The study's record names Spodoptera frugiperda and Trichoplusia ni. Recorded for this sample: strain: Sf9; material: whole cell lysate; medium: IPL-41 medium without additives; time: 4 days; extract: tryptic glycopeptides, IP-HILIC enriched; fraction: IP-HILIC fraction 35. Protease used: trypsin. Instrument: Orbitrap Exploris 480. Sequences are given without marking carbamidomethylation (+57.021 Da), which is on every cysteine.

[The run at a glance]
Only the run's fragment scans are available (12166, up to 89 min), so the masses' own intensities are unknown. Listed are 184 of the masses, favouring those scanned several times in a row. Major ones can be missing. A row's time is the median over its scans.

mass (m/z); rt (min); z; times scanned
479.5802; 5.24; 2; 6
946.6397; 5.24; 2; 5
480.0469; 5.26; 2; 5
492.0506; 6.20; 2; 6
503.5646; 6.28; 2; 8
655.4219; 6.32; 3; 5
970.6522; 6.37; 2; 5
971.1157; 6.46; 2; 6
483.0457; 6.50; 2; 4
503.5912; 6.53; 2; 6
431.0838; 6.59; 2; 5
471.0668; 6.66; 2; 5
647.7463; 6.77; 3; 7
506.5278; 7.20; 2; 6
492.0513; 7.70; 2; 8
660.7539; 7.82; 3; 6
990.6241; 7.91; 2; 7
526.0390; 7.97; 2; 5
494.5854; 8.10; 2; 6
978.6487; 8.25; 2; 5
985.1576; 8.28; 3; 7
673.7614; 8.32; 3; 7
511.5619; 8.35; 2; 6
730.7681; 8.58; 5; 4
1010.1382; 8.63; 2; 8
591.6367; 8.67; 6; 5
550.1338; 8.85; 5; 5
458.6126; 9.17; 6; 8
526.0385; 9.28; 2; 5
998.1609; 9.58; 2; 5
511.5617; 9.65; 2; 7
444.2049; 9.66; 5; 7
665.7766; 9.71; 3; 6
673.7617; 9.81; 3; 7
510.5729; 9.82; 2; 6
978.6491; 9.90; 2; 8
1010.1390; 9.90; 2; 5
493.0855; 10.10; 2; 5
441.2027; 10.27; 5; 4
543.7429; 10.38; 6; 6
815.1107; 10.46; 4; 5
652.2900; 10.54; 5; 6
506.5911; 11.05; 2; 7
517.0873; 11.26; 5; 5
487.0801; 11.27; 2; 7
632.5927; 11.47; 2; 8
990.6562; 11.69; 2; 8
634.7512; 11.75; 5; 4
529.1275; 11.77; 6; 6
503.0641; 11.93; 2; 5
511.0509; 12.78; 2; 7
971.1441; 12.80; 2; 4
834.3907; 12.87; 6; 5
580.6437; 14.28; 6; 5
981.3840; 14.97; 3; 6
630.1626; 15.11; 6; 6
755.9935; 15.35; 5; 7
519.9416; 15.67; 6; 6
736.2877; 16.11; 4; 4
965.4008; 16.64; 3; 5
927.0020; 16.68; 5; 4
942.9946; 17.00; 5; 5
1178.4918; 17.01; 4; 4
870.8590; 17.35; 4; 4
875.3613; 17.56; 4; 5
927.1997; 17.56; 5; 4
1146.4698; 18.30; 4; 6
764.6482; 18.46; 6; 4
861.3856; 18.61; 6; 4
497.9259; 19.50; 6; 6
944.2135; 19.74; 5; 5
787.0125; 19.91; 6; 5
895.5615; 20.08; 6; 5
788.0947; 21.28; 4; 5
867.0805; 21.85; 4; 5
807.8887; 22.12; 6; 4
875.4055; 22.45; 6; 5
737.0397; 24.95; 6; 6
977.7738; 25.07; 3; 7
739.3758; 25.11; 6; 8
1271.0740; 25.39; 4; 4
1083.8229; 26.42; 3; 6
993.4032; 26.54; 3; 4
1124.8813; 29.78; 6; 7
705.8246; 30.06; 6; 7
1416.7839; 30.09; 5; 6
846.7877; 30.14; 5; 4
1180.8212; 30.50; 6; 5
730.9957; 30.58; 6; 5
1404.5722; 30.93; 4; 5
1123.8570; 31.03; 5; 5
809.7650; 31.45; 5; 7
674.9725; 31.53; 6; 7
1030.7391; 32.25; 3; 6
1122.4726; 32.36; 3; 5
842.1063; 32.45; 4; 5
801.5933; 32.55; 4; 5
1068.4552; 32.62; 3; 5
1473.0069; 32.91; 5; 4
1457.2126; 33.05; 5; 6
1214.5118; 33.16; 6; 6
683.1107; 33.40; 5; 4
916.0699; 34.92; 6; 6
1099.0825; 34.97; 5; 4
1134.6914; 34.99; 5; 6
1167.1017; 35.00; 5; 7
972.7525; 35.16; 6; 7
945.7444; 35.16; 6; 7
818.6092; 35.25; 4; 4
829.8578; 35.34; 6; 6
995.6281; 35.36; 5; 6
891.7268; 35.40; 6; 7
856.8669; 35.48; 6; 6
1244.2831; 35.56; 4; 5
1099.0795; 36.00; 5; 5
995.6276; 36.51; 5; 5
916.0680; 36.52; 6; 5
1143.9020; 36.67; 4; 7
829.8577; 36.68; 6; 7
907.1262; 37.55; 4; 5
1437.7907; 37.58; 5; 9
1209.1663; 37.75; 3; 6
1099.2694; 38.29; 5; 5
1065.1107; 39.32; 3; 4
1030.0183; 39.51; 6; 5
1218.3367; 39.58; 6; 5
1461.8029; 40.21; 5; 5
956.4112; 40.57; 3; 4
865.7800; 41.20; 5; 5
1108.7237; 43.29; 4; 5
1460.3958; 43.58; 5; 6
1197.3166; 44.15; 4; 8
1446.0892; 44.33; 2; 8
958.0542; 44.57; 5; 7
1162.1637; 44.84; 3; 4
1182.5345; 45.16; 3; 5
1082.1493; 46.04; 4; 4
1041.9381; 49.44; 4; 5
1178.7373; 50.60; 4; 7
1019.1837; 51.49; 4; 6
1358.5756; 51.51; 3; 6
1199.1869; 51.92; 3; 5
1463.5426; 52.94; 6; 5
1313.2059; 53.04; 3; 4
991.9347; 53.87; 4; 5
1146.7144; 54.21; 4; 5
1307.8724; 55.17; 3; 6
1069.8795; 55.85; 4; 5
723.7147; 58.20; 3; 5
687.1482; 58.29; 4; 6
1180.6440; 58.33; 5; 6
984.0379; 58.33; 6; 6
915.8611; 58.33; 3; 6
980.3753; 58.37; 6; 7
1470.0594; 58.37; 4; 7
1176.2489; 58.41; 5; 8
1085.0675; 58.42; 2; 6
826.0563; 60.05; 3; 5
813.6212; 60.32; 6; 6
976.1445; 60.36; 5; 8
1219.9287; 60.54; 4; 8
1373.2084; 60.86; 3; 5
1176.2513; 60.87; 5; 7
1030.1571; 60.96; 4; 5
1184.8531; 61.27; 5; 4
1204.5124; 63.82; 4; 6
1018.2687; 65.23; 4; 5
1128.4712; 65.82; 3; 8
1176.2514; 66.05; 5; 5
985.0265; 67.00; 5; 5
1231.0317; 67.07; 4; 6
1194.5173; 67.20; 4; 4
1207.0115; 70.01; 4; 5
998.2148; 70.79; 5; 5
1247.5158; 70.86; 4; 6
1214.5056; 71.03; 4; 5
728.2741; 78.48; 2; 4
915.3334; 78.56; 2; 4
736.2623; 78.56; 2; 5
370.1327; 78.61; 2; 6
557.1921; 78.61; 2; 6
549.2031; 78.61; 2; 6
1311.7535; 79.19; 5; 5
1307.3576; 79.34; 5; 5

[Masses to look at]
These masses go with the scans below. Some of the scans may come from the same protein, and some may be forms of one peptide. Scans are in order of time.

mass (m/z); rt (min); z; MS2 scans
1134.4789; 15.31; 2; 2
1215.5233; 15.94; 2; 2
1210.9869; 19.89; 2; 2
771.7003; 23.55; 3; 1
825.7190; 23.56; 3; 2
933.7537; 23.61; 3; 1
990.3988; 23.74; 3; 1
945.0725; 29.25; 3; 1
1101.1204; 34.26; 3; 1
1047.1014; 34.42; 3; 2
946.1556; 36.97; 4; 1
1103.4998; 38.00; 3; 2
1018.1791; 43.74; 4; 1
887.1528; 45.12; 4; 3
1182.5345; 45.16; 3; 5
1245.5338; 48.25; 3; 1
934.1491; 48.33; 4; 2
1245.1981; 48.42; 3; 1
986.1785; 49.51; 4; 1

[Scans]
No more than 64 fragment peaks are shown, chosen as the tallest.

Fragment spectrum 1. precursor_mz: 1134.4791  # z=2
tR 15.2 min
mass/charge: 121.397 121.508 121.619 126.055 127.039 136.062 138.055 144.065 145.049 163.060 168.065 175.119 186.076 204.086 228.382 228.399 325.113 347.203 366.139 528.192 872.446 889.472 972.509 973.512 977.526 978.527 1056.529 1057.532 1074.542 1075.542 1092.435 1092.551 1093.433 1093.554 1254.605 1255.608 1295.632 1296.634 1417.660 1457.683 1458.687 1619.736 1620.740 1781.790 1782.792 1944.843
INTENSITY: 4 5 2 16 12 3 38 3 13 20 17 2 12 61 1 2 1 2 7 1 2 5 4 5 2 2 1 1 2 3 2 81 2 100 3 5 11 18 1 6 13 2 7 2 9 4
Fragment annotation: 175.119 y1 +R, 347.203 y3 +TA, 138.055 oxonium HexNAc fragment, 144.065 oxonium HexNAc fragment, 168.065 oxonium HexNAc-2H2O, 186.076 oxonium HexNAc-H2O, 204.086 oxonium HexNAc, 366.139 oxonium HexHexNAc, 528.192 oxonium Hex2HexNAc, 889.472 Y0, 1092.551 Y1, 1295.632 Y2, 1457.683 Y3, 1619.736 Y4, 1781.790 Y5, 1093.554 Y1+i
Suggested sequence: DTLN(+1378.48)VTAR
ID confidence: 0.90

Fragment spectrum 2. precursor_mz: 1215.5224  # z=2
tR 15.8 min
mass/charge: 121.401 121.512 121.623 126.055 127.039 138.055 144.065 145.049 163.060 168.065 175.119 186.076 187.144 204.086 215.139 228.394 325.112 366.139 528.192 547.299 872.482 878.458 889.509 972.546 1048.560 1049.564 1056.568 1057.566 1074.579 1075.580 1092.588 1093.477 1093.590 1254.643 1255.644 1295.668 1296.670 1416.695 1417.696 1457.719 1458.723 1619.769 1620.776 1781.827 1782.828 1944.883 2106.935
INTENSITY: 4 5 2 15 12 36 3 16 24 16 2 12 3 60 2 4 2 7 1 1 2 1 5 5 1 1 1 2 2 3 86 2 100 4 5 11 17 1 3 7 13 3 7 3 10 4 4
Fragment annotation: 175.119 y1 +R, 215.139 b2 +TI, 187.144 a2, 138.055 oxonium HexNAc fragment, 144.065 oxonium HexNAc fragment, 168.065 oxonium HexNAc-2H2O, 186.076 oxonium HexNAc-H2O, 204.086 oxonium HexNAc, 366.139 oxonium HexHexNAc, 528.192 oxonium Hex2HexNAc, 889.509 Y0, 1092.588 Y1, 1295.668 Y2, 1457.719 Y3, 1619.769 Y4, 1781.827 Y5, 1093.590 Y1+i, 1296.670 Y2+i
Suggested sequence: TIVN(+1540.53)SSIR
ID confidence: 0.90

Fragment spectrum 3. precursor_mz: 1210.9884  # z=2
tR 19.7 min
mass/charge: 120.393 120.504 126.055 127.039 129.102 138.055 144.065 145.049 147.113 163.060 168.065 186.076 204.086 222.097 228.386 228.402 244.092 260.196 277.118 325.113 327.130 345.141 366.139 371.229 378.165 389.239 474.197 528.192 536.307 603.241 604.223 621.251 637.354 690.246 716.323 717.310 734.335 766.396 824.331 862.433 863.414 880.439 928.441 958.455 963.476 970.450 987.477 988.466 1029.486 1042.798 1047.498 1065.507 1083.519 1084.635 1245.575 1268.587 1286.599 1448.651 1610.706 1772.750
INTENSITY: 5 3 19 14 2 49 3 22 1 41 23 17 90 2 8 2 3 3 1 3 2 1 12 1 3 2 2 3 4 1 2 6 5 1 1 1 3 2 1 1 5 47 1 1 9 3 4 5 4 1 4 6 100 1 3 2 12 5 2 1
Fragment annotation: 147.113 y1 +K, 260.196 y2 +I, 389.239 y3 +E, 536.307 y4 +F, 637.354 y5 +T, 766.396 y6 +E, 244.092 b2 +NE, 345.141 b3 +T, 621.251 b5 +FE, 734.335 b6 +I, 129.102 y1-18, 371.229 y3-18, 327.130 b3-18, 474.197 b4-18, 603.241 b5-18, 604.223 b5-17, 716.323 b6-18, 717.310 b6-17, 138.055 oxonium HexNAc fragment, 144.065 oxonium HexNAc fragment, 168.065 oxonium HexNAc-2H2O, 186.076 oxonium HexNAc-H2O, 204.086 oxonium HexNAc, 366.139 oxonium HexHexNAc, 528.192 oxonium Hex2HexNAc, 880.439 Y0, 1083.519 Y1, 1286.599 Y2, 1448.651 Y3, 1610.706 Y4, 1772.750 Y5, 277.118 int(FE), 378.165 int(ETF)
Suggested sequence: N(+1540.53)ETFEIK
ID confidence: 0.90

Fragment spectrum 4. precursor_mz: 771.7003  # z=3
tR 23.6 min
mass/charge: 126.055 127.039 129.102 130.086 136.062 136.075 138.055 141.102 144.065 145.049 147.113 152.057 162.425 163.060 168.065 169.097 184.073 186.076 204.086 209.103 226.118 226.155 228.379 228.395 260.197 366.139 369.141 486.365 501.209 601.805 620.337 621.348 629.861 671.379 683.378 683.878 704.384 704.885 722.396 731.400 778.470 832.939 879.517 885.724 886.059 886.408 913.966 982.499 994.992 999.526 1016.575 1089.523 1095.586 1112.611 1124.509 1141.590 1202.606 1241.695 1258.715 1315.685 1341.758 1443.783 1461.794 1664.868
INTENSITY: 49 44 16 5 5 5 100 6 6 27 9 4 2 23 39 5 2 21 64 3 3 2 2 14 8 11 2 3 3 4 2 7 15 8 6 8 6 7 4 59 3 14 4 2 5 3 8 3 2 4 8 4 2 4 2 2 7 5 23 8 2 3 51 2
Fragment annotation: 147.113 y1 +K, 260.197 y2 +I, 486.365 y4 +LL, 778.470 y6 +YE, 879.517 y7 +T, 1016.575 y8 +H, 999.526 b8, 1112.611 b9 +I, 129.102 y1-18, 130.086 y1-17, 226.118 b2-17, 982.499 b8-17, 1095.586 b9-17, 138.055 oxonium HexNAc fragment, 144.065 oxonium HexNAc fragment, 168.065 oxonium HexNAc-2H2O, 186.076 oxonium HexNAc-H2O, 204.086 oxonium HexNAc, 366.139 oxonium HexHexNAc, 629.861 Y0(2+), 731.400 Y1(2+), 832.939 Y2(2+), 913.966 Y3(2+), 994.992 Y4(2+), 1258.715 Y0, 1461.794 Y1, 1664.868 Y2, 136.075 imm(Y)
Suggested sequence: KN(+1054.37)HTYELLIK
ID confidence: 0.90

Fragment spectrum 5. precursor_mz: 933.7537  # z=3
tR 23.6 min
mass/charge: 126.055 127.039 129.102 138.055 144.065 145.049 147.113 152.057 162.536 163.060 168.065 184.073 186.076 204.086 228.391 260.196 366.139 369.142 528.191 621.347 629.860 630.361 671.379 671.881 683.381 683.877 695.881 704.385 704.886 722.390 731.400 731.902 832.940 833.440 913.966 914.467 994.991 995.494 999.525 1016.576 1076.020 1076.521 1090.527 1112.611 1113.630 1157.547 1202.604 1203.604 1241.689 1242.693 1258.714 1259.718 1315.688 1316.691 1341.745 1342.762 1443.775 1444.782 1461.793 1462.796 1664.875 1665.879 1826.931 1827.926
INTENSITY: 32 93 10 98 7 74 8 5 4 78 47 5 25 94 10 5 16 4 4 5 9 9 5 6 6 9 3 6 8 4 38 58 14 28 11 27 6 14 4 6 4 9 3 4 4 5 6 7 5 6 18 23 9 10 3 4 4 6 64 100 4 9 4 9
Fragment annotation: 147.113 y1 +K, 260.196 y2 +I, 1016.576 y8, 999.525 b8, 1112.611 b9 +I, 129.102 y1-18, 138.055 oxonium HexNAc fragment, 144.065 oxonium HexNAc fragment, 168.065 oxonium HexNAc-2H2O, 186.076 oxonium HexNAc-H2O, 204.086 oxonium HexNAc, 366.139 oxonium HexHexNAc, 528.191 oxonium Hex2HexNAc, 629.860 Y0(2+), 731.400 Y1(2+), 832.940 Y2(2+), 913.966 Y3(2+), 994.991 Y4(2+), 1076.020 Y5(2+), 1258.714 Y0, 1461.793 Y1, 1664.875 Y2, 1826.931 Y3, 630.361 Y0(2+)+i, 731.902 Y1(2+)+i, 833.440 Y2(2+)+i, 1076.521 Y5(2+)+i, 1259.718 Y0+i, 1462.796 Y1+i, 1827.926 Y3+i
Suggested sequence: KN(+1540.53)HTYELLIK
ID confidence: 0.90

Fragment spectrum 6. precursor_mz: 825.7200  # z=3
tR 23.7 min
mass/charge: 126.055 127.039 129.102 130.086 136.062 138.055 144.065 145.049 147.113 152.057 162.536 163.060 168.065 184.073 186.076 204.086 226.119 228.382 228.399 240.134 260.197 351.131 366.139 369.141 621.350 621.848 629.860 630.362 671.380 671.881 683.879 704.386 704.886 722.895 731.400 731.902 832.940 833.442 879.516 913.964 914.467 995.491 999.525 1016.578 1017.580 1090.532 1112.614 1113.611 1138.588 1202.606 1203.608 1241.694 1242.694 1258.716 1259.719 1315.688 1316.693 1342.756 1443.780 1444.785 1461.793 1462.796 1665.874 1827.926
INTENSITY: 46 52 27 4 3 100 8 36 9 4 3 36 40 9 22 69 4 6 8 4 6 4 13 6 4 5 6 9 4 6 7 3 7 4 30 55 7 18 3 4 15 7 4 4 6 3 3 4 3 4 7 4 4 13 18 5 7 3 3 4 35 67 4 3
Fragment annotation: 147.113 y1 +K, 260.197 y2 +I, 879.516 y7, 1016.578 y8 +H, 999.525 b8, 1112.614 b9 +I, 129.102 y1-18, 130.086 y1-17, 226.119 b2-17, 138.055 oxonium HexNAc fragment, 144.065 oxonium HexNAc fragment, 168.065 oxonium HexNAc-2H2O, 186.076 oxonium HexNAc-H2O, 204.086 oxonium HexNAc, 366.139 oxonium HexHexNAc, 629.860 Y0(2+), 731.400 Y1(2+), 832.940 Y2(2+), 913.964 Y3(2+), 1258.716 Y0, 1461.793 Y1, 630.362 Y0(2+)+i, 1259.719 Y0+i
Suggested sequence: KN(+1216.42)HTYELLIK
ID confidence: 0.90

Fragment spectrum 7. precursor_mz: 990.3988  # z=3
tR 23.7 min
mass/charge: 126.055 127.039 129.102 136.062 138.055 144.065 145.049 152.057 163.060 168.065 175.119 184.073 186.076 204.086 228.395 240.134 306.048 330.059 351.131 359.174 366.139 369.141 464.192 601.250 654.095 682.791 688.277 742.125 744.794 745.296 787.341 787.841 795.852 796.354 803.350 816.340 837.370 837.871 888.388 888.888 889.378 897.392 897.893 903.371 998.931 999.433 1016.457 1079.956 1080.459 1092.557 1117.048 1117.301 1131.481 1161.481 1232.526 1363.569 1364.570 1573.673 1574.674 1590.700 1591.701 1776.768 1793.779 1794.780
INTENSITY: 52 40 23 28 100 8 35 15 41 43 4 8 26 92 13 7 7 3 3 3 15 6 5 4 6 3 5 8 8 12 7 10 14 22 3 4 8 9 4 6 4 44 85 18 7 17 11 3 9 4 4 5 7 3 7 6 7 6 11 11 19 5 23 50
Fragment annotation: 175.119 y1 +R, 464.192 y3 +CE, 601.250 y4 +H, 688.277 y5 +S, 816.340 y6 +Q, 903.371 y7 +S, 1016.457 y8 +I, 1131.481 y9 +D, 1232.526 y10 +T, 1363.569 y11 +M, 359.174 b3 +LNM, 999.433 y8-17, 138.055 oxonium HexNAc fragment, 144.065 oxonium HexNAc fragment, 168.065 oxonium HexNAc-2H2O, 186.076 oxonium HexNAc-H2O, 204.086 oxonium HexNAc, 366.139 oxonium HexHexNAc, 795.852 Y0(2+), 897.392 Y1(2+), 998.931 Y2(2+), 1079.956 Y3(2+), 1590.700 Y0, 1793.779 Y1, 796.354 Y0(2+)+i, 897.893 Y1(2+)+i, 1364.570 y11+i, 1591.701 Y0+i
Suggested sequence: LN(+1378.48)MTDISQSHCER
ID confidence: 0.90

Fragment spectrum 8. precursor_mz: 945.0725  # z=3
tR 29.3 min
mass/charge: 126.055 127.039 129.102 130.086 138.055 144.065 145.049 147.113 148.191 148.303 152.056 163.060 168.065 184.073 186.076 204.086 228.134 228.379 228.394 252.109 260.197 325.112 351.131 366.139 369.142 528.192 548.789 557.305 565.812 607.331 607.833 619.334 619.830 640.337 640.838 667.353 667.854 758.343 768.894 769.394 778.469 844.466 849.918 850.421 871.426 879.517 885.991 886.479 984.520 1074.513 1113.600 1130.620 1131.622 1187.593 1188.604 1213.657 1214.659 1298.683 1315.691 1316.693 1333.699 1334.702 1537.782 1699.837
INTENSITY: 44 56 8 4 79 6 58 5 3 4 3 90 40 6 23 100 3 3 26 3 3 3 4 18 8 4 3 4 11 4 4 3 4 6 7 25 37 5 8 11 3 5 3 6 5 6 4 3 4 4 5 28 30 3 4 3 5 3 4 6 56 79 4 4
Fragment annotation: 147.113 y1 +K, 260.197 y2 +I, 778.469 y6, 879.517 y7 +T, 252.109 b2 +NH, 758.343 b6, 871.426 b7 +L, 984.520 b8 +I, 129.102 y1-18, 130.086 y1-17, 138.055 oxonium HexNAc fragment, 144.065 oxonium HexNAc fragment, 168.065 oxonium HexNAc-2H2O, 186.076 oxonium HexNAc-H2O, 204.086 oxonium HexNAc, 366.139 oxonium HexHexNAc, 528.192 oxonium Hex2HexNAc, 565.812 Y0(2+), 667.353 Y1(2+), 768.894 Y2(2+), 849.918 Y3(2+), 1130.620 Y0, 1333.699 Y1, 667.854 Y1(2+)+i, 769.394 Y2(2+)+i, 850.421 Y3(2+)+i, 1131.622 Y0+i, 1334.702 Y1+i
Suggested sequence: N(+1702.58)HTYELLIK
ID confidence: 0.90

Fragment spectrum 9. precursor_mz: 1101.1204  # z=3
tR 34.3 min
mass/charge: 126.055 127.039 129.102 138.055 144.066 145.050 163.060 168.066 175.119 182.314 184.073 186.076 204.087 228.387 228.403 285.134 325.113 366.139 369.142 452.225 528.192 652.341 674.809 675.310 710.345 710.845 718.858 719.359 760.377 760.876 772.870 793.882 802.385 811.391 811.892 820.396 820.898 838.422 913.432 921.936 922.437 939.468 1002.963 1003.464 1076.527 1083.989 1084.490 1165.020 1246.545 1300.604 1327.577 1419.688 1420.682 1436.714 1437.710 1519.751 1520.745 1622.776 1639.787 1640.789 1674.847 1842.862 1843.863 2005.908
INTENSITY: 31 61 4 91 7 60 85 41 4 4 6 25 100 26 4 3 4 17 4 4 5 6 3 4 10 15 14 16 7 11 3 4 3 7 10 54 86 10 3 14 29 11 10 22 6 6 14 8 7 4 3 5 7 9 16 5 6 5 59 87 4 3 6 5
Fragment annotation: 175.119 y1 +R, 452.225 y3 +NY, 652.341 y5 +TV, 838.422 y6 +W, 939.468 y7 +T, 1076.527 y8 +H, 922.437 y7-17, 138.055 oxonium HexNAc fragment, 144.066 oxonium HexNAc fragment, 168.066 oxonium HexNAc-2H2O, 186.076 oxonium HexNAc-H2O, 204.087 oxonium HexNAc, 366.139 oxonium HexHexNAc, 528.192 oxonium Hex2HexNAc, 718.858 Y0(2+), 921.936 Y2(2+), 1002.963 Y3(2+), 1083.989 Y4(2+), 1165.020 Y5(2+), 1436.714 Y0, 1639.787 Y1, 1842.862 Y2, 719.359 Y0(2+)+i, 1003.464 Y3(2+)+i, 1084.490 Y4(2+)+i, 1437.710 Y0+i, 1640.789 Y1+i, 1843.863 Y2+i
Suggested sequence: VFN(+1864.63)HTWTVNYR
ID confidence: 0.90

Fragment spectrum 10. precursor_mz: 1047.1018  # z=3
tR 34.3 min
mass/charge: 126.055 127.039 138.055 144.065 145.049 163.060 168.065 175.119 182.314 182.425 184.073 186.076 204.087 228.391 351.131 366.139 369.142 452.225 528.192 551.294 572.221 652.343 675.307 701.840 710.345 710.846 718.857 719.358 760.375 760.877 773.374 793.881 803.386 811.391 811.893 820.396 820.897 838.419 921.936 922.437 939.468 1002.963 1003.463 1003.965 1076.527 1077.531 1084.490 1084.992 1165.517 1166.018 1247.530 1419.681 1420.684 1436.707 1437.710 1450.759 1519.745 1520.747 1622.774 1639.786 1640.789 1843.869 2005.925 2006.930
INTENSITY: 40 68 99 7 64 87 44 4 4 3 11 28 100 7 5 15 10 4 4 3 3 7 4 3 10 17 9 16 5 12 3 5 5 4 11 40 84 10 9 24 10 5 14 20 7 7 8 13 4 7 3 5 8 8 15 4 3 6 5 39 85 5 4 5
Fragment annotation: 175.119 y1 +R, 452.225 y3 +NY, 551.294 y4 +V, 652.343 y5 +T, 838.419 y6 +W, 939.468 y7 +T, 1076.527 y8 +H, 922.437 y7-17, 138.055 oxonium HexNAc fragment, 144.065 oxonium HexNAc fragment, 168.065 oxonium HexNAc-2H2O, 186.076 oxonium HexNAc-H2O, 204.087 oxonium HexNAc, 366.139 oxonium HexHexNAc, 528.192 oxonium Hex2HexNAc, 718.857 Y0(2+), 921.936 Y2(2+), 1002.963 Y3(2+), 1436.707 Y0, 1639.786 Y1, 1077.531 y8+i
Suggested sequence: VFN(+1702.58)HTWTVNYR
ID confidence: 0.90

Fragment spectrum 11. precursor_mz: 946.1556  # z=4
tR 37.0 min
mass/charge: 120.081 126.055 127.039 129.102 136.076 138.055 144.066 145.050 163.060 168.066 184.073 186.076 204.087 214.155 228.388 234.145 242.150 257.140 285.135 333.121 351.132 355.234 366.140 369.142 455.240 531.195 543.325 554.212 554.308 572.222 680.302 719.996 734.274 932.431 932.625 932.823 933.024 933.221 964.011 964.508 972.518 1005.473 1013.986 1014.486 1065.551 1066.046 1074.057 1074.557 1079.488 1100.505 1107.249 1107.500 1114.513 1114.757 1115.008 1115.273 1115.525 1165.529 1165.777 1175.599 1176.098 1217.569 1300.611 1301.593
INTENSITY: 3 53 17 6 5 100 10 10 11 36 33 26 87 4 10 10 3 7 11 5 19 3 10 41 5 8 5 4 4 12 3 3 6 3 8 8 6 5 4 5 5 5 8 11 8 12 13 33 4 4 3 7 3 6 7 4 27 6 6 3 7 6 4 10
Fragment annotation: 234.145 y2 +SK, 680.302 y6, 1100.505 y10, 1014.486 b9, 129.102 y1-18, 455.240 b8-18(2+), 932.431 b17-17(2+), 138.055 oxonium HexNAc fragment, 144.066 oxonium HexNAc fragment, 168.066 oxonium HexNAc-2H2O, 186.076 oxonium HexNAc-H2O, 204.087 oxonium HexNAc, 366.140 oxonium HexHexNAc, 1013.986 Y0(2+), 1115.525 Y1(2+), 214.155 int(QI-28), 242.150 int(QI), 120.081 imm(F), 136.076 imm(Y)
Suggested sequence: FSQISLNHSGLYTCQGSK plus an N-glycan near 1753 Da; its composition is open, taking the precursor as the M+2 isotope peak
ID confidence: 0.90

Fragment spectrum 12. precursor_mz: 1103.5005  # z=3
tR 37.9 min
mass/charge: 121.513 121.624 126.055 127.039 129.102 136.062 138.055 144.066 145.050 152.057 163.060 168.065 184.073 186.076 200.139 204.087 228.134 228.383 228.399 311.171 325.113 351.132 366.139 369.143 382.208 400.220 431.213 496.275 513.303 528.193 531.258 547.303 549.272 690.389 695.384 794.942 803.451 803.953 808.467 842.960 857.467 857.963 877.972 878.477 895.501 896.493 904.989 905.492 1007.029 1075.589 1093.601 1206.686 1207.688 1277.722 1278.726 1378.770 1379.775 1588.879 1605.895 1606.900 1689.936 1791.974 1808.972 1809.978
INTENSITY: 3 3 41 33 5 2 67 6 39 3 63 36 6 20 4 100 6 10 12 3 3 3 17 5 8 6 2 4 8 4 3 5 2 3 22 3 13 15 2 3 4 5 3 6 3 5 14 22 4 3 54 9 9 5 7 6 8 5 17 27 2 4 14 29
Fragment annotation: 695.384 y6, 808.467 y7 +L, 895.501 y8 +S, 1093.601 y10 +PT, 547.303 y10(2+), 1206.686 y11 +L, 1277.722 y12 +A, 1378.770 y13 +T, 228.134 b2 +NL, 400.220 b4 +TA, 513.303 b5 +L, 129.102 y1-18, 878.477 y8-17, 1075.589 y10-18, 311.171 b3-18, 382.208 b4-18, 496.275 b5-17, 200.139 a2, 138.055 oxonium HexNAc fragment, 144.066 oxonium HexNAc fragment, 168.065 oxonium HexNAc-2H2O, 186.076 oxonium HexNAc-H2O, 204.087 oxonium HexNAc, 366.139 oxonium HexHexNAc, 528.193 oxonium Hex2HexNAc, 803.451 Y0(2+), 904.989 Y1(2+), 1605.895 Y0, 1808.972 Y1, 803.953 Y0(2+)+i, 905.492 Y1(2+)+i, 1207.688 y11+i, 1278.726 y12+i, 1379.775 y13+i, 1606.900 Y0+i, 1809.978 Y1+i
Suggested sequence: N(+1702.58)LTALPTSLPHNTVK
ID confidence: 0.90

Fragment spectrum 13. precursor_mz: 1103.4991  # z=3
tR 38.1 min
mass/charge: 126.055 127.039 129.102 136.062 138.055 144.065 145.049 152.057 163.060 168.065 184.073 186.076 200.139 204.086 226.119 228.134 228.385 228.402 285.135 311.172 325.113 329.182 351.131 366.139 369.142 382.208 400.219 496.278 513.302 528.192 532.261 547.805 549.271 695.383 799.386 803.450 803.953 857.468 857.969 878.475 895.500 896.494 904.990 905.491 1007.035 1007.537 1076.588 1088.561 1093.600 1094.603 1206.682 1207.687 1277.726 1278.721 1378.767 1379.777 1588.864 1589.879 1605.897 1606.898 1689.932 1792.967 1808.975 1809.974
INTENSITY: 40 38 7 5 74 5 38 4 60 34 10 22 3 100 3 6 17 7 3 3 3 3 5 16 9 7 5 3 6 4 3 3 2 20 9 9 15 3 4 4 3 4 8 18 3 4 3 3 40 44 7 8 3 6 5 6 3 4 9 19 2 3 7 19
Fragment annotation: 695.383 y6, 895.500 y8 +SL, 1093.600 y10 +PT, 1206.682 y11 +L, 1277.726 y12 +A, 1378.767 y13 +T, 228.134 b2 +NL, 329.182 b3 +T, 400.219 b4 +A, 513.302 b5 +L, 129.102 y1-18, 878.475 y8-17, 311.172 b3-18, 382.208 b4-18, 496.278 b5-17, 200.139 a2, 138.055 oxonium HexNAc fragment, 144.065 oxonium HexNAc fragment, 168.065 oxonium HexNAc-2H2O, 186.076 oxonium HexNAc-H2O, 204.086 oxonium HexNAc, 366.139 oxonium HexHexNAc, 528.192 oxonium Hex2HexNAc, 803.450 Y0(2+), 904.990 Y1(2+), 1605.897 Y0, 1808.975 Y1, 803.953 Y0(2+)+i, 1094.603 y10+i, 1207.687 y11+i, 1379.777 y13+i
Suggested sequence: N(+1702.58)LTALPTSLPHNTVK
ID confidence: 0.90

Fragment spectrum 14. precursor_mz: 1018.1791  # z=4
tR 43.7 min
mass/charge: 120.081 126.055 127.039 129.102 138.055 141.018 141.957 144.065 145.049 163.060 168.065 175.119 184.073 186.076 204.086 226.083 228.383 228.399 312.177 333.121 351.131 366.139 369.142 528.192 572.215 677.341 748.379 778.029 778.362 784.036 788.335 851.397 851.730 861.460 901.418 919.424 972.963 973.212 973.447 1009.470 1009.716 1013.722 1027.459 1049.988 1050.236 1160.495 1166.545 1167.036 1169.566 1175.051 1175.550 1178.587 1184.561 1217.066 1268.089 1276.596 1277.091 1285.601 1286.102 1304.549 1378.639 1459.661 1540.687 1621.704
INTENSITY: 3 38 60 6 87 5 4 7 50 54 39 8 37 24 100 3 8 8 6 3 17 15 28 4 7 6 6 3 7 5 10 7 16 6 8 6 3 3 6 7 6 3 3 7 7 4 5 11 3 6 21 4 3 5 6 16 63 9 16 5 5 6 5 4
Fragment annotation: -
Suggested sequence: no confident match

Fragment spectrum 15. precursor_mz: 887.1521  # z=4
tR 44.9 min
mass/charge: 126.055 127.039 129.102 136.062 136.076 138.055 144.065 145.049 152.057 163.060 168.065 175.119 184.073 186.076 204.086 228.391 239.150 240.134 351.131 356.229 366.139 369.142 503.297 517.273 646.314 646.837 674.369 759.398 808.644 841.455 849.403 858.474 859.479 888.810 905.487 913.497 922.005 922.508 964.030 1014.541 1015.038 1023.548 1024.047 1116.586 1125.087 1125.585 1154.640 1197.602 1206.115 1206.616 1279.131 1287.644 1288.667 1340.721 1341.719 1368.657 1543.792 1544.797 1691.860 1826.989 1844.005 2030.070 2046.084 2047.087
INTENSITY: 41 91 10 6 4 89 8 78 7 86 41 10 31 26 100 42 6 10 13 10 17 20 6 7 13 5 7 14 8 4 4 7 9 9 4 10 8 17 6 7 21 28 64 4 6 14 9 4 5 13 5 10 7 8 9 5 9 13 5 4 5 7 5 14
Fragment annotation: 175.119 y1 +R, 517.273 y4 +NVE, 646.314 y5 +E, 759.398 y6 +I, 858.474 y7 +V, 1340.721 y12, 356.229 b3 +QKV, 503.297 b4 +F, 239.150 b2-18, 240.134 b2-17, 138.055 oxonium HexNAc fragment, 144.065 oxonium HexNAc fragment, 168.065 oxonium HexNAc-2H2O, 186.076 oxonium HexNAc-H2O, 204.086 oxonium HexNAc, 366.139 oxonium HexHexNAc, 922.005 Y0(2+), 1023.548 Y1(2+), 1125.087 Y2(2+), 1206.115 Y3(2+), 2046.084 Y1, 922.508 Y0(2+)+i, 1024.047 Y1(2+)+i, 1125.585 Y2(2+)+i, 1206.616 Y3(2+)+i, 1341.719 y12+i
Suggested sequence: QKVFPN(+1702.58)GTLVIENVER
ID confidence: 0.90

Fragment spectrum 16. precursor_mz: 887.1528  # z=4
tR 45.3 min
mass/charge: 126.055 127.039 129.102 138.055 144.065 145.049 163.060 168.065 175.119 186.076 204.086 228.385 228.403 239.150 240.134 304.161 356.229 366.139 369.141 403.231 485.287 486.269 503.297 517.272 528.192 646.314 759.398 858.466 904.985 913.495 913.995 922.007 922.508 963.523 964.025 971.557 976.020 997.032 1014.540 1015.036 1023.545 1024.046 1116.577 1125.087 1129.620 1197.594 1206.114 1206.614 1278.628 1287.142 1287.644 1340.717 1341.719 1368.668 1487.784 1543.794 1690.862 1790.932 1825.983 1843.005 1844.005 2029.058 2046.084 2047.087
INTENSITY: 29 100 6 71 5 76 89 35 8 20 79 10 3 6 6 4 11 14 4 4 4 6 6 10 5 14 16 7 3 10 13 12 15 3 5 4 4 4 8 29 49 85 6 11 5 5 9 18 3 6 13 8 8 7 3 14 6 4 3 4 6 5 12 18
Fragment annotation: 175.119 y1 +R, 304.161 y2 +E, 403.231 y3 +V, 517.272 y4 +N, 646.314 y5 +E, 759.398 y6 +I, 858.466 y7 +V, 971.557 y8 +L, 1129.620 y10 +GT, 1340.717 y12 +PN, 1487.784 y13 +F, 356.229 b3 +QKV, 503.297 b4 +F, 239.150 b2-18, 240.134 b2-17, 485.287 b4-18, 486.269 b4-17, 138.055 oxonium HexNAc fragment, 144.065 oxonium HexNAc fragment, 168.065 oxonium HexNAc-2H2O, 186.076 oxonium HexNAc-H2O, 204.086 oxonium HexNAc, 366.139 oxonium HexHexNAc, 528.192 oxonium Hex2HexNAc, 922.007 Y0(2+), 1023.545 Y1(2+), 1125.087 Y2(2+), 1206.114 Y3(2+), 1287.142 Y4(2+), 1843.005 Y0, 2046.084 Y1, 922.508 Y0(2+)+i, 1024.046 Y1(2+)+i, 1206.614 Y3(2+)+i, 1287.644 Y4(2+)+i, 1341.719 y12+i, 1844.005 Y0+i, 2047.087 Y1+i
Suggested sequence: QKVFPN(+1702.58)GTLVIENVER
ID confidence: 0.90

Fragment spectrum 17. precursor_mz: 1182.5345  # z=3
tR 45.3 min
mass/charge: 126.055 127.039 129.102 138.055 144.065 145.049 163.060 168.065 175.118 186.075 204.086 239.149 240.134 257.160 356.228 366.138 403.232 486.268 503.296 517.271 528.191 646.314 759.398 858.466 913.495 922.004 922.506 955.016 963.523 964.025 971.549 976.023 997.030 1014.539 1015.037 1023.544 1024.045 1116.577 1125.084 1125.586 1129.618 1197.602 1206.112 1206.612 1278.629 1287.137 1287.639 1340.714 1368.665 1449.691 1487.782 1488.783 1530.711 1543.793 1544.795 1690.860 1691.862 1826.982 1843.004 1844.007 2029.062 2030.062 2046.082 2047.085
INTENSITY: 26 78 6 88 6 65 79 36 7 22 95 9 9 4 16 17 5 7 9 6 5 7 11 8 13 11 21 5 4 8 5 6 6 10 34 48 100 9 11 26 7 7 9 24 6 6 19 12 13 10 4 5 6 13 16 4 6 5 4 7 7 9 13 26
Fragment annotation: 175.118 y1 +R, 403.232 y3 +VE, 517.271 y4 +N, 646.314 y5 +E, 759.398 y6 +I, 858.466 y7 +V, 971.549 y8 +L, 1129.618 y10 +GT, 1340.714 y12 +PN, 1487.782 y13 +F, 257.160 b2 +QK, 356.228 b3 +V, 503.296 b4 +F, 239.149 b2-18, 240.134 b2-17, 486.268 b4-17, 138.055 oxonium HexNAc fragment, 144.065 oxonium HexNAc fragment, 168.065 oxonium HexNAc-2H2O, 186.075 oxonium HexNAc-H2O, 204.086 oxonium HexNAc, 366.138 oxonium HexHexNAc, 528.191 oxonium Hex2HexNAc, 922.004 Y0(2+), 1023.544 Y1(2+), 1125.084 Y2(2+), 1206.112 Y3(2+), 1287.137 Y4(2+), 1843.004 Y0, 2046.082 Y1, 922.506 Y0(2+)+i, 1024.045 Y1(2+)+i, 1125.586 Y2(2+)+i, 1206.612 Y3(2+)+i, 1488.783 y13+i, 1844.007 Y0+i, 2047.085 Y1+i
Suggested sequence: QKVFPN(+1702.58)GTLVIENVER
ID confidence: 0.90

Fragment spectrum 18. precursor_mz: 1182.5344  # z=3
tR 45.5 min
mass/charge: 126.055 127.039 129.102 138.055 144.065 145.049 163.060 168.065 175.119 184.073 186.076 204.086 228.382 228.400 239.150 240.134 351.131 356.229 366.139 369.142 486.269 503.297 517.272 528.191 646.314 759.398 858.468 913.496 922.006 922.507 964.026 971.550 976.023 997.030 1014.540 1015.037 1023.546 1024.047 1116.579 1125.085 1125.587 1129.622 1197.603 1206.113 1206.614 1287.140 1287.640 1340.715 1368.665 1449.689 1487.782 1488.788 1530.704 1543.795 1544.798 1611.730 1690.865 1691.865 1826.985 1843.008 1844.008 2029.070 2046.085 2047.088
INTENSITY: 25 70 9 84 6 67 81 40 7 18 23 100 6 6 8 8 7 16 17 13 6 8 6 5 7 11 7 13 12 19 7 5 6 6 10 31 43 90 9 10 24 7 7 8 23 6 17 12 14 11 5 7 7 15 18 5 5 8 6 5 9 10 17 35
Fragment annotation: 175.119 y1 +R, 517.272 y4 +NVE, 646.314 y5 +E, 759.398 y6 +I, 858.468 y7 +V, 971.550 y8 +L, 1129.622 y10 +GT, 1340.715 y12 +PN, 1487.782 y13 +F, 356.229 b3 +QKV, 503.297 b4 +F, 239.150 b2-18, 240.134 b2-17, 486.269 b4-17, 138.055 oxonium HexNAc fragment, 144.065 oxonium HexNAc fragment, 168.065 oxonium HexNAc-2H2O, 186.076 oxonium HexNAc-H2O, 204.086 oxonium HexNAc, 366.139 oxonium HexHexNAc, 528.191 oxonium Hex2HexNAc, 922.006 Y0(2+), 1023.546 Y1(2+), 1125.085 Y2(2+), 1206.113 Y3(2+), 1287.140 Y4(2+), 1843.008 Y0, 2046.085 Y1, 922.507 Y0(2+)+i, 1024.047 Y1(2+)+i, 1125.587 Y2(2+)+i, 1287.640 Y4(2+)+i, 1488.788 y13+i, 1844.008 Y0+i, 2047.088 Y1+i
Suggested sequence: QKVFPN(+1702.58)GTLVIENVER
ID confidence: 0.90

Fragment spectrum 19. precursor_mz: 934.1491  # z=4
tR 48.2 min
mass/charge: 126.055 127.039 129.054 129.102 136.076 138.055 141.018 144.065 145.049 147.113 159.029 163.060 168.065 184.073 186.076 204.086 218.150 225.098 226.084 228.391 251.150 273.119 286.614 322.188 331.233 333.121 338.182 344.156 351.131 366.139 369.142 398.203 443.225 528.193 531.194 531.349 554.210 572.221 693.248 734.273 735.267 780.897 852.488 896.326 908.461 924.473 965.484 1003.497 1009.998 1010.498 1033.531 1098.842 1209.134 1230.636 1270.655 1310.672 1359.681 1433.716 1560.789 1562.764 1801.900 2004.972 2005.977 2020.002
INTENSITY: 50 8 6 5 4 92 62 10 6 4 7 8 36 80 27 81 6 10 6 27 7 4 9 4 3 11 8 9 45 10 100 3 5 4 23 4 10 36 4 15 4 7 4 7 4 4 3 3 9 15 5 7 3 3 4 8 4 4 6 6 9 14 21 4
Fragment annotation: 147.113 y1 +K, 218.150 y2 +A, 331.233 y3 +L, 531.349 y5 +SL, 852.488 y8 +SSF, 1230.636 y11 +YTN, 1359.681 y12 +E, 273.119 b3 +GTN, 344.156 b4 +A, 443.225 b5 +V, 129.102 y1-18, 138.055 oxonium HexNAc fragment, 144.065 oxonium HexNAc fragment, 168.065 oxonium HexNAc-2H2O, 186.076 oxonium HexNAc-H2O, 204.086 oxonium HexNAc, 366.139 oxonium HexHexNAc, 528.193 oxonium Hex2HexNAc, 1801.900 Y0, 2004.972 Y1, 136.076 imm(Y), 2005.977 Y1+i
Suggested sequence: GTNAVEYTNSSFSLLAK, glycosylated (about 1931 Da of glycan, composition uncertain), taking the precursor as the M+1 isotope peak
ID confidence: 0.90

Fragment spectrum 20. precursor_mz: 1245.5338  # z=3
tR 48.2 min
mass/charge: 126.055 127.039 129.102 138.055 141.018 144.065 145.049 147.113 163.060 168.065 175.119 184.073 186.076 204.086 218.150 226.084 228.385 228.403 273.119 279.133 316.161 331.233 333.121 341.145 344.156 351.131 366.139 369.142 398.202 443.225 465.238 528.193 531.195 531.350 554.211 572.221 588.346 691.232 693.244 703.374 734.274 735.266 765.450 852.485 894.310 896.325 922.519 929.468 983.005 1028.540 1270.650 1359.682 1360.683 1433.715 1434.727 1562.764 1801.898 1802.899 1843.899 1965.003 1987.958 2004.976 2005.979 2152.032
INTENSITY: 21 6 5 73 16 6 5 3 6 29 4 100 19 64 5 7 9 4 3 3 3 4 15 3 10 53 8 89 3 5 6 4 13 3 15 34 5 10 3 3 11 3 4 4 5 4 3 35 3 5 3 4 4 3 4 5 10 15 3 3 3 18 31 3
Fragment annotation: 147.113 y1 +K, 218.150 y2 +A, 331.233 y3 +L, 531.350 y5 +SL, 765.450 y7 +SF, 852.485 y8 +S, 1359.682 y12, 273.119 b3 +GTN, 344.156 b4 +A, 443.225 b5 +V, 129.102 y1-18, 316.161 a4, 138.055 oxonium HexNAc fragment, 144.065 oxonium HexNAc fragment, 168.065 oxonium HexNAc-2H2O, 186.076 oxonium HexNAc-H2O, 204.086 oxonium HexNAc, 366.139 oxonium HexHexNAc, 528.193 oxonium Hex2HexNAc, 1801.898 Y0, 2004.976 Y1, 1360.683 y12+i, 1802.899 Y0+i, 2005.979 Y1+i
Suggested sequence: GTNAVEYTN(+1930.69)SSFSLLAK isolated at M+2
ID confidence: 0.90

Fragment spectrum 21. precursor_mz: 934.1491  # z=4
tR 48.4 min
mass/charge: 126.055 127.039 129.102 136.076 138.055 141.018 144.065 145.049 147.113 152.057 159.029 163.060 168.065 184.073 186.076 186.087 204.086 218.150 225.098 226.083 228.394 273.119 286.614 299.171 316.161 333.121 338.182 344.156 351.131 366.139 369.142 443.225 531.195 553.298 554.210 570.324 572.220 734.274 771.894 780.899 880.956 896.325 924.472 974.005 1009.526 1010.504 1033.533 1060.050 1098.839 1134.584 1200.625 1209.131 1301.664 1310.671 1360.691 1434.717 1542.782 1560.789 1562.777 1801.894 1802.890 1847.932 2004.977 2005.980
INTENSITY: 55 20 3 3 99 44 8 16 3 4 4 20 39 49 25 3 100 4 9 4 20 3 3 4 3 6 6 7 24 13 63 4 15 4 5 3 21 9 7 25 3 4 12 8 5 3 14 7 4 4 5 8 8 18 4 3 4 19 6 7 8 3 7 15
Fragment annotation: 147.113 y1 +K, 218.150 y2 +A, 273.119 b3 +GTN, 344.156 b4 +A, 443.225 b5 +V, 129.102 y1-18, 316.161 a4, 138.055 oxonium HexNAc fragment, 144.065 oxonium HexNAc fragment, 168.065 oxonium HexNAc-2H2O, 186.076 oxonium HexNAc-H2O, 204.086 oxonium HexNAc, 366.139 oxonium HexHexNAc, 1801.894 Y0, 2004.977 Y1, 136.076 imm(Y), 1802.890 Y0+i, 2005.980 Y1+i
Suggested sequence: GTNAVEYTNSSFSLLAK, glycosylated (about 1931 Da of glycan, composition uncertain), taking the precursor as the M+1 isotope peak
ID confidence: 0.90

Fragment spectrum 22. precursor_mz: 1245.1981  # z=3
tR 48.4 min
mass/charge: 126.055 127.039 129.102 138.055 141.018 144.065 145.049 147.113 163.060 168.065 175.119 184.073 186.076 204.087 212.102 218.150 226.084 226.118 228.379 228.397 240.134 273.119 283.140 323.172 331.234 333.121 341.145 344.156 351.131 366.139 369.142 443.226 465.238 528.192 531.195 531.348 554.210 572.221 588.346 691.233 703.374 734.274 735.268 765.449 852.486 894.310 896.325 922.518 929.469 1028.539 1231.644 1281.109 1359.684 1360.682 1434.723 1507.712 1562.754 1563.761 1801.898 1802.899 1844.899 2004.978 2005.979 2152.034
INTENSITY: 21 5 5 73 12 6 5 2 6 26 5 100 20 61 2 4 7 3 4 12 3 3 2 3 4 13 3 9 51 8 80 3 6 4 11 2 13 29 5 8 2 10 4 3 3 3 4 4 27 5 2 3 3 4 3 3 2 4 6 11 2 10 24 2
Fragment annotation: 147.113 y1 +K, 218.150 y2 +A, 331.234 y3 +L, 531.348 y5 +SL, 765.449 y7 +SF, 852.486 y8 +S, 1359.684 y12, 273.119 b3 +GTN, 344.156 b4 +A, 443.226 b5 +V, 129.102 y1-18, 138.055 oxonium HexNAc fragment, 144.065 oxonium HexNAc fragment, 168.065 oxonium HexNAc-2H2O, 186.076 oxonium HexNAc-H2O, 204.087 oxonium HexNAc, 366.139 oxonium HexHexNAc, 528.192 oxonium Hex2HexNAc, 1801.898 Y0, 2004.978 Y1, 1360.682 y12+i, 1802.899 Y0+i
Suggested sequence: GTNAVEYTNSSFSLLAK with an N-glycan of about 1931 Da, composition not settled, taking the precursor as the M+1 isotope peak
ID confidence: 0.90

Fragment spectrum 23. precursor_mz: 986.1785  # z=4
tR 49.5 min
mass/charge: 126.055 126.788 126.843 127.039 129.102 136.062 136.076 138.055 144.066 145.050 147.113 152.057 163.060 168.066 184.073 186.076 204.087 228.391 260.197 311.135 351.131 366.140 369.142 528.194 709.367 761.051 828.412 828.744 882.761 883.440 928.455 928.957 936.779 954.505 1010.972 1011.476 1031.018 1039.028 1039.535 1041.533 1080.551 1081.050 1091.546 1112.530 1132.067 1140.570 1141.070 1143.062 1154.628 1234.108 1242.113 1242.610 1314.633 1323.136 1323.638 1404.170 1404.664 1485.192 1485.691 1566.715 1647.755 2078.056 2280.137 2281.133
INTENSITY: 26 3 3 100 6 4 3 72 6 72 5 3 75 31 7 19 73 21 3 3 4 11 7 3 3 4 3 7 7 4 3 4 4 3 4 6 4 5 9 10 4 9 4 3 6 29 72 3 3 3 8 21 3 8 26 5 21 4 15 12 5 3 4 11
Fragment annotation: 147.113 y1 +K, 260.197 y2 +I, 709.367 b6, 1041.533 b9 +GFQ, 129.102 y1-18, 138.055 oxonium HexNAc fragment, 144.066 oxonium HexNAc fragment, 168.066 oxonium HexNAc-2H2O, 186.076 oxonium HexNAc-H2O, 204.087 oxonium HexNAc, 366.140 oxonium HexHexNAc, 528.194 oxonium Hex2HexNAc, 828.412 Y2(3+), 1039.028 Y0(2+), 1140.570 Y1(2+), 1242.113 Y2(2+), 1323.136 Y3(2+), 1404.170 Y4(2+), 1485.192 Y5(2+), 2280.137 Y1, 828.744 Y2(3+)+i, 1039.535 Y0(2+)+i, 1141.070 Y1(2+)+i, 1242.610 Y2(2+)+i
Suggested sequence: VPLDHFGFQRN(+1864.63)ETFEIK
ID confidence: 0.90

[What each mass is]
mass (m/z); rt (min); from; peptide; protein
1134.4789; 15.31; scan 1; DTLN(+1378.48)VTAR; DnaJ homolog subfamily C member 16 (A0A9R0F3P5)
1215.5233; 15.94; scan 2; TIVN(+1540.53)SSIR; receptor protein-tyrosine kinase (A0A9R0EAV7)
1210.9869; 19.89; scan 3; N(+1540.53)ETFEIK; Lysosomal Pro-X carboxypeptidase (A0A2H1VYC1)
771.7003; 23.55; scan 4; KN(+1054.37)HTYELLIK; receptor protein-tyrosine kinase (A0A9R0EAV7)
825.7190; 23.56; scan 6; KN(+1216.42)HTYELLIK; receptor protein-tyrosine kinase (A0A9R0EAV7)
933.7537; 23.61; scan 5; KN(+1540.53)HTYELLIK; receptor protein-tyrosine kinase (A0A9R0EAV7)
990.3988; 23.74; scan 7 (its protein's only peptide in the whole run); LN(+1378.48)MTDISQSHCER; Semaphorin-2A (A0A9R0EA86) (rests on one peptide)
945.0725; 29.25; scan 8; N(+1702.58)HTYELLIK; receptor protein-tyrosine kinase (A0A9R0EAV7)
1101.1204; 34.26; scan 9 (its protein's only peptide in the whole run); VFN(+1864.63)HTWTVNYR; dolichyl-P-Man:Man5GlcNAc2-PP-dolichol alpha-1,3-mannosyltransferase (A0A9R0EF87) (rests on one peptide)
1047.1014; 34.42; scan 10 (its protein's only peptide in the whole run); VFN(+1702.58)HTWTVNYR; dolichyl-P-Man:Man5GlcNAc2-PP-dolichol alpha-1,3-mannosyltransferase (A0A9R0EF87) (rests on one peptide)
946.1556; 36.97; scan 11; FSQISLNHSGLYTCQGSK, glycosylated (about 1753 Da of glycan, composition uncertain), taking the precursor as the M+2 isotope peak; receptor protein-tyrosine kinase (A0A9R0EAV7)
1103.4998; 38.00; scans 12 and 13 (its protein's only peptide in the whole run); N(+1702.58)LTALPTSLPHNTVK; Protein halfway isoform X1 (A0A9R0D4G5) (rests on one peptide)
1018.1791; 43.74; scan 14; no label; -
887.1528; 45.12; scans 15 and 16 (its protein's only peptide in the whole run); QKVFPN(+1702.58)GTLVIENVER; Cell adhesion molecule Dscam2 isoform X1 (A0A9R0EA21) (rests on one peptide)
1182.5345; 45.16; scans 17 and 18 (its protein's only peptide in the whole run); QKVFPN(+1702.58)GTLVIENVER; Cell adhesion molecule Dscam2 isoform X1 (A0A9R0EA21) (rests on one peptide)
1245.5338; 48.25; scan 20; GTNAVEYTN(+1930.69)SSFSLLAK isolated at M+2; receptor protein-tyrosine kinase (A0A9R0EAV7)
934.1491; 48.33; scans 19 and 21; GTNAVEYTNSSFSLLAK with an N-glycan of about 1931 Da, composition not settled, taking the precursor as the M+1 isotope peak; receptor protein-tyrosine kinase (A0A9R0EAV7)
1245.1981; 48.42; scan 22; GTNAVEYTNSSFSLLAK, glycosylated (about 1931 Da of glycan, composition uncertain), taking the precursor as the M+1 isotope peak; receptor protein-tyrosine kinase (A0A9R0EAV7)
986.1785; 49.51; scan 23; VPLDHFGFQRN(+1864.63)ETFEIK; Lysosomal Pro-X carboxypeptidase (A0A2H1VYC1)

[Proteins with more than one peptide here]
- Scans 2, 4, 5, 6, 8, 11, 19, 20, 21 and 22: 5 peptides of receptor protein-tyrosine kinase (LOC118263406, A0A9R0EAV7). These scans cover residues 446-455, 597-613, 616-633 and 712-719 of its 1389 residues.
- Scans 3 and 23: 2 peptides of Lysosomal Pro-X carboxypeptidase (SFRICE_005708, A0A2H1VYC1). These scans cover residues 28-44 of its 1148 residues.